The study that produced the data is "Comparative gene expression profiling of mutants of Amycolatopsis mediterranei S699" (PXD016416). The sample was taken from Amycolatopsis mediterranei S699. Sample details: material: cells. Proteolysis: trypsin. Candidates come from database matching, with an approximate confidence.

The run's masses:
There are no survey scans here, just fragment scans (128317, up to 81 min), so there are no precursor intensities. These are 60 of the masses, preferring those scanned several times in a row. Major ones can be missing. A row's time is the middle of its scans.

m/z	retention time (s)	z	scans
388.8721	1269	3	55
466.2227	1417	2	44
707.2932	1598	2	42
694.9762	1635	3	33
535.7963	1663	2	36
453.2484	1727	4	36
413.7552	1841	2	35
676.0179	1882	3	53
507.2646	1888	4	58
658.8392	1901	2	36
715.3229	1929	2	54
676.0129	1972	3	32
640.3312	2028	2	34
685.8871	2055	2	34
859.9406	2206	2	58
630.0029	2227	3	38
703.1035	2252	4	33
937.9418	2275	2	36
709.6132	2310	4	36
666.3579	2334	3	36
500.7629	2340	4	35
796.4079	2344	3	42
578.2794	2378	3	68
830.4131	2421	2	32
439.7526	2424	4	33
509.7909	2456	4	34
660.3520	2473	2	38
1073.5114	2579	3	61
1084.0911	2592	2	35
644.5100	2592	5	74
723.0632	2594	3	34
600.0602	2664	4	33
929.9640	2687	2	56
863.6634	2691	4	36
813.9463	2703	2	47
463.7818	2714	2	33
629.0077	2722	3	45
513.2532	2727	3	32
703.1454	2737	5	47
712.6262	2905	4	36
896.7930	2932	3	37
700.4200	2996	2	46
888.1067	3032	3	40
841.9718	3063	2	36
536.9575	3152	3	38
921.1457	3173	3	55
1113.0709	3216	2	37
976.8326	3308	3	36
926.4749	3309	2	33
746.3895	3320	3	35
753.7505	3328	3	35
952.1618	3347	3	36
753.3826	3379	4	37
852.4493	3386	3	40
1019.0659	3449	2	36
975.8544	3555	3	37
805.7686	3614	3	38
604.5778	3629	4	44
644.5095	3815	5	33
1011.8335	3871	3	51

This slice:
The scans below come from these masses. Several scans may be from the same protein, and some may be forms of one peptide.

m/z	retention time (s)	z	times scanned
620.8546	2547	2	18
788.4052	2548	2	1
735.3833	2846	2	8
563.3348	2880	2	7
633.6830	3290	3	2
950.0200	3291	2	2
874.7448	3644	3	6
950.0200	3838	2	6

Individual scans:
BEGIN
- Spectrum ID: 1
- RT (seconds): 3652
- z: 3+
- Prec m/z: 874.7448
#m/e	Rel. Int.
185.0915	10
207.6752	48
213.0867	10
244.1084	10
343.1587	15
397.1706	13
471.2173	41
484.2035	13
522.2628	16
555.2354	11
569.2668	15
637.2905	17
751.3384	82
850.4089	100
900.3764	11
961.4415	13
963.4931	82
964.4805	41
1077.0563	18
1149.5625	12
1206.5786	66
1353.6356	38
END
What each peak is:
522.2628: y4
637.2905: y5
751.3384: y6
850.4089: y7
963.4931: y8
1149.5625: y9
1206.5786: y10
1353.6356: y11
961.4415: y16^2
213.0867: b2-H2O
397.1706: b4-H2O
484.2035: b5-H2O
555.2354: b6-H2O
185.0915: int(SP)
244.1084: int(GW)
343.1587: int(PSSA)
471.2173: int(PSSAQ)
569.2668: int(PTQNQ)
Top candidate: [+42.0106]-TSPSSAQPTQNQFGWLVNDFAER (0.90)

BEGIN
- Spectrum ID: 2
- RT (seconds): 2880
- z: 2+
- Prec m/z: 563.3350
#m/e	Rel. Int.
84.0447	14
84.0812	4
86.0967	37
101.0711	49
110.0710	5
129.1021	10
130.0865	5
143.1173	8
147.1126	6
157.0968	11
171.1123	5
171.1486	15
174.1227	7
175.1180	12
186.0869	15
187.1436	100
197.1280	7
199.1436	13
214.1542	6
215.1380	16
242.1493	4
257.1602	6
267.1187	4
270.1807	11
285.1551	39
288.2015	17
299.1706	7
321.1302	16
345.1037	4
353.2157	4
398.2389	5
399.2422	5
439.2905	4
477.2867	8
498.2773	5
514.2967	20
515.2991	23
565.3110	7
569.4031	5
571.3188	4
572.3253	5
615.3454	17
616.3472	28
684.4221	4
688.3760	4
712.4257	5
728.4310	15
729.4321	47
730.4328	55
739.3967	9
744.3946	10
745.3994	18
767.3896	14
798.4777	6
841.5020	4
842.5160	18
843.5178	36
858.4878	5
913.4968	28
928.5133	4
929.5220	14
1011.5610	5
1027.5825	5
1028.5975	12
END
What each peak is:
175.1180: y1
288.2015: y2
514.2967: y4
615.3454: y5
728.4310: y6
157.0968: b2
285.1551: b3
398.2389: b4
299.1706: y5-H2O^2
129.1021: a2
257.1602: a3
84.0447: imm(E-H2O)
86.0967: imm(L/I)
101.0711: imm(Q)
Top candidate: VGQILTPELR (0.99)

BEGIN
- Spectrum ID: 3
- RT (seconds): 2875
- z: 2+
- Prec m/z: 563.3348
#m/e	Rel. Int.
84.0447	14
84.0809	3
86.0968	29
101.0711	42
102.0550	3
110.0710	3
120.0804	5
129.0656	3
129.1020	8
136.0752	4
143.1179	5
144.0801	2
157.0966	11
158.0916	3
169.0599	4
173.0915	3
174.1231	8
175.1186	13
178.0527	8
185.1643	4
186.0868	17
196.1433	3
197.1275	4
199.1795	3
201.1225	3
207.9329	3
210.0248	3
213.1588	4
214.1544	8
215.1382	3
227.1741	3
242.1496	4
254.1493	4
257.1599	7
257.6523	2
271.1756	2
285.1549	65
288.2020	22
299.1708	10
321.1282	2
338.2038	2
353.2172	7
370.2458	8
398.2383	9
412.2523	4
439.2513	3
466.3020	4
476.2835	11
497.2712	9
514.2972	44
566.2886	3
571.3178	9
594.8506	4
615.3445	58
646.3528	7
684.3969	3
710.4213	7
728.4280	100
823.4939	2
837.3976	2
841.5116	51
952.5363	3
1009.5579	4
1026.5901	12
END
Same precursor as scan 2 and at about the same time. Recurring here: that scan's b2, b3, b4, y1, y2, y4, y5 and y6.
What each peak is:
175.1186: y1
288.2020: y2
514.2972: y4
615.3445: y5
728.4280: y6
841.5116: y7
1026.5901: y9
157.0966: b2
285.1549: b3
398.2383: b4
158.0916: y1-NH3
271.1756: y2-NH3
497.2712: y4-NH3
299.1708: y5-H2O^2
710.4213: y6-H2O
823.4939: y7-H2O
412.2523: y7-H2O^2
952.5363: y8-NH3
476.2835: y8-H2O^2
1009.5579: y9-NH3
129.1020: a2
257.1599: a3
370.2458: a4
186.0868: int(GQ)
197.1275: int(LT-H2O)
199.1795: int(IL-CO)
214.1544: int(QI-CO)
215.1382: int(LT)
227.1741: int(IL)
242.1496: int(QI)
84.0447: imm(E-H2O)
86.0968: imm(L/I)
101.0711: imm(Q)
102.0550: imm(E)
Top candidate: VGQILTPELR (0.99)

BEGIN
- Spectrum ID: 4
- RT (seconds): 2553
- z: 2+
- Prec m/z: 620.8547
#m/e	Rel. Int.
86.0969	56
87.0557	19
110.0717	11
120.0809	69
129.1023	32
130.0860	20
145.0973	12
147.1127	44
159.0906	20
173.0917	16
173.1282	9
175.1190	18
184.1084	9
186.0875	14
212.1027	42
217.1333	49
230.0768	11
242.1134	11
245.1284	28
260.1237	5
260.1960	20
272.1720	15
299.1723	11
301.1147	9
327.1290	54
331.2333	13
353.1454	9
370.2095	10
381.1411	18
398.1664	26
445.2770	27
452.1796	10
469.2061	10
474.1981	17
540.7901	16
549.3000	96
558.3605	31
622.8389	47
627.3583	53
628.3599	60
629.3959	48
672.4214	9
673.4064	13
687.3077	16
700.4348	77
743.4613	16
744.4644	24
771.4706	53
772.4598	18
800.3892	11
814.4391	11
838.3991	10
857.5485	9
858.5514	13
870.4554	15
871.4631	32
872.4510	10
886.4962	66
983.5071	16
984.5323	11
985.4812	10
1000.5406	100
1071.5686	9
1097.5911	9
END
What each peak is: no ion series assigned
Top candidate: no confident match

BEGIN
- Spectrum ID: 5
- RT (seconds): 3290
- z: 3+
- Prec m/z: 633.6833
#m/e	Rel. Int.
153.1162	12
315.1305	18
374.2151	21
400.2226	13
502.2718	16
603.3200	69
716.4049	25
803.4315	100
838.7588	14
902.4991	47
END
What each peak is:
374.2151: y4
502.2718: y5
603.3200: y6
716.4049: y7
803.4315: y8
902.4991: y9
315.1305: b3
Top candidate: ADQLAAVASGLVSLTQGAAR (0.90)

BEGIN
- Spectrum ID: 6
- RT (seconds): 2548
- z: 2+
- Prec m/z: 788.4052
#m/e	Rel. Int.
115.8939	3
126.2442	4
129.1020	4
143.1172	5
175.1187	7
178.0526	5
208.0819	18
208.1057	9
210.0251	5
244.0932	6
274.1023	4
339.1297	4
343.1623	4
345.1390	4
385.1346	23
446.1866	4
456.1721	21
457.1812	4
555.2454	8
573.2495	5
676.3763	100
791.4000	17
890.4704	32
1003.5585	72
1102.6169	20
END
What each peak is:
175.1187: y1
676.3763: y6
791.4000: y7
890.4704: y8
1003.5585: y9
1102.6169: y10
573.2495: b6
385.1346: b4-H2O
456.1721: b5-H2O
244.0932: int(GDA)
274.1023: int(TGD)
343.1623: int(GDAV)
345.1390: int(TGDA)
Top candidate: ETGDAVIVDPAYAVR (0.90)

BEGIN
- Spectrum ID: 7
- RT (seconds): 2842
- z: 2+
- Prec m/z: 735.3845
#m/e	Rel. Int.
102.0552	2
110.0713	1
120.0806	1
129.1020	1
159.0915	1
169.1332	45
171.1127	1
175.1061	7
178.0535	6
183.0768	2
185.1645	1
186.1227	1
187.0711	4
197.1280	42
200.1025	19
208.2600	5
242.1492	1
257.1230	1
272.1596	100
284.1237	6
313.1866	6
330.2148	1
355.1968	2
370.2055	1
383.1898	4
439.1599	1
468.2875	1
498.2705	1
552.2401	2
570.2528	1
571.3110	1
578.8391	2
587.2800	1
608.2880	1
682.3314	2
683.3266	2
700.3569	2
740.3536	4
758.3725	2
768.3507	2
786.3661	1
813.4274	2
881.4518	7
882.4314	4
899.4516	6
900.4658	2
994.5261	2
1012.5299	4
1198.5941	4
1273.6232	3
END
What each peak is:
175.1061: y2
272.1596: y3
571.3110: y6
200.1025: b2
313.1866: b3
498.2705: b5
786.3661: b9
899.4516: b10
1012.5299: b11
1198.5941: b13
383.1898: y4-H2O
183.0768: b2-NH3
768.3507: b9-H2O
881.4518: b10-H2O
882.4314: b10-NH3
994.5261: b11-H2O
758.3725: a9
169.1332: int(PV-CO)
171.1127: int(IG)
187.0711: int(GE)
197.1280: int(PV)
242.1492: int(QL)
284.1237: int(GEP)
370.2055: int(QLQ)
102.0552: imm(E)
Top candidate: AQLQGSGGSLIGEPVG (0.99)

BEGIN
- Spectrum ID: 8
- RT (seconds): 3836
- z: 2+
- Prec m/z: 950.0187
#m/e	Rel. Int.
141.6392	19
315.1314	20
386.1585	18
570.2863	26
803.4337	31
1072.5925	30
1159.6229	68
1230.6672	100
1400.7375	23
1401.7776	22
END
What each peak is:
803.4337: y8
1072.5925: y11
1159.6229: y12
1230.6672: y13
315.1314: b3
570.2863: b6
Top candidate: ADQLAAVASGLVSLTQGAAR (0.90)

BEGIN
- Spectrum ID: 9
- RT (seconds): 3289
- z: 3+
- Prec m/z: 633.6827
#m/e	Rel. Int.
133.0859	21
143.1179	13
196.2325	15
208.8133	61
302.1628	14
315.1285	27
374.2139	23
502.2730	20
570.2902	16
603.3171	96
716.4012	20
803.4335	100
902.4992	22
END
Same precursor as scan 5 and at about the same time. Shared peaks include that scan's b3, y4, y5, y6, y7, y8 and y9.
What each peak is:
374.2139: y4
502.2730: y5
603.3171: y6
302.1628: y6^2
716.4012: y7
803.4335: y8
902.4992: y9
315.1285: b3
570.2902: b6
Top candidate: ADQLAAVASGLVSLTQGAAR (0.90)

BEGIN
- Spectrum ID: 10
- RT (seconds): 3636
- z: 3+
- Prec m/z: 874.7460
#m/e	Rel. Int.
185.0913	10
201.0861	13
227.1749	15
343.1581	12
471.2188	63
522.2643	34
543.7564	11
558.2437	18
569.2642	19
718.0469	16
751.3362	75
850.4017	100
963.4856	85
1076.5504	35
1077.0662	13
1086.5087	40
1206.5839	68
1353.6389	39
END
Same precursor as scan 1 and at about the same time. The peaks in common include that scan's y4, y6, y7, y8 and y10.
What each peak is:
522.2643: y4
751.3362: y6
850.4017: y7
963.4856: y8
1206.5839: y10
185.0913: int(SP)
201.0861: int(AE)
343.1581: int(PSSA)
471.2188: int(PSSAQ)
569.2642: int(PTQNQ)
Top candidate: [+42.0106]-TSPSSAQPTQNQFGWLVNDFAER (0.90)

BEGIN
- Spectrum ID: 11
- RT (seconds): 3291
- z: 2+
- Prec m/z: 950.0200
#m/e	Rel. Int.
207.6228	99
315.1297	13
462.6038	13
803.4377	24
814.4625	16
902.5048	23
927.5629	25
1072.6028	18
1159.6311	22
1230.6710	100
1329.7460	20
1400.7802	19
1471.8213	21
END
Same neutral mass as scan 9, at another charge and at about the same time. The peaks in common include scan 9's b3, y8 and y9.
What each peak is:
803.4377: y8
902.5048: y9
1072.6028: y11
1159.6311: y12
1230.6710: y13
1329.7460: y14
1400.7802: y15
1471.8213: y16
315.1297: b3
Top candidate: ADQLAAVASGLVSLTQGAAR (0.90)

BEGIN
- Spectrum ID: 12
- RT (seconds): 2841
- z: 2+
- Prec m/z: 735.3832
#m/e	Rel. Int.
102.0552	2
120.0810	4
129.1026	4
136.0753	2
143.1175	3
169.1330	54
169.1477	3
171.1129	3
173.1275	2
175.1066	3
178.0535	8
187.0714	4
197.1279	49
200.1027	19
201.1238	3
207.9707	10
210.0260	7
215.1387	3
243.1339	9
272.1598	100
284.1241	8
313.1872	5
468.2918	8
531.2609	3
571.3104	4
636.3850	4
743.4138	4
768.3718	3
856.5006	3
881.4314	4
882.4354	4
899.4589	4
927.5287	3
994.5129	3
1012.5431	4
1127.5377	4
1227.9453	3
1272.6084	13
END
The same precursor as scan 7 and at about the same time. Recurring here: that scan's b2, b3, b10, b11, y2, y3 and y6.
What each peak is:
175.1066: y2
272.1598: y3
571.3104: y6
200.1027: b2
313.1872: b3
899.4589: b10
1012.5431: b11
768.3718: b9-H2O
882.4354: b10-NH3
143.1175: int(IG-CO)
169.1330: int(PV-CO)
171.1129: int(IG)
173.1275: int(SL-CO)
187.0714: int(GE)
197.1279: int(PV)
201.1238: int(SL)
284.1241: int(GEP)
102.0552: imm(E)
Top candidate: AQLQGSGGSLIGEPVG (0.90)

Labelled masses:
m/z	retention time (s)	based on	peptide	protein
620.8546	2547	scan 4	not assigned	-
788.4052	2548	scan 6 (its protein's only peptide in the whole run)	ETGDAVIVDPAYAVR	Beta-lactamase class B (A0A9R0NZS0) (rests on one peptide)
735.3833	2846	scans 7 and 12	AQLQGSGGSLIGEPVG	Roadblock/LC7 family protein (A0A9R0U7U3)
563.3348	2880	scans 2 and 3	VGQILTPELR	Roadblock/LC7 family protein (A0A9R0U7U3)
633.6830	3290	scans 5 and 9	ADQLAAVASGLVSLTQGAAR	Roadblock/LC7 family protein (A0A9R0U7U3)
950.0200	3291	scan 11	ADQLAAVASGLVSLTQGAAR	Roadblock/LC7 family protein (A0A9R0U7U3)
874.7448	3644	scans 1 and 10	[+42.0106]-TSPSSAQPTQNQFGWLVNDFAER	Roadblock/LC7 family protein (A0A9R0U7U3)
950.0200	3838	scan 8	ADQLAAVASGLVSLTQGAAR	Roadblock/LC7 family protein (A0A9R0U7U3)

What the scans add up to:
- Scans 1, 2, 3, 5, 7, 8, 9, 10, 11 and 12: 4 peptides of Roadblock/LC7 family protein (RAM_12670, A0A9R0U7U3). These scans cover residues 2-24, 52-71 and 125-150 of its 150 residues.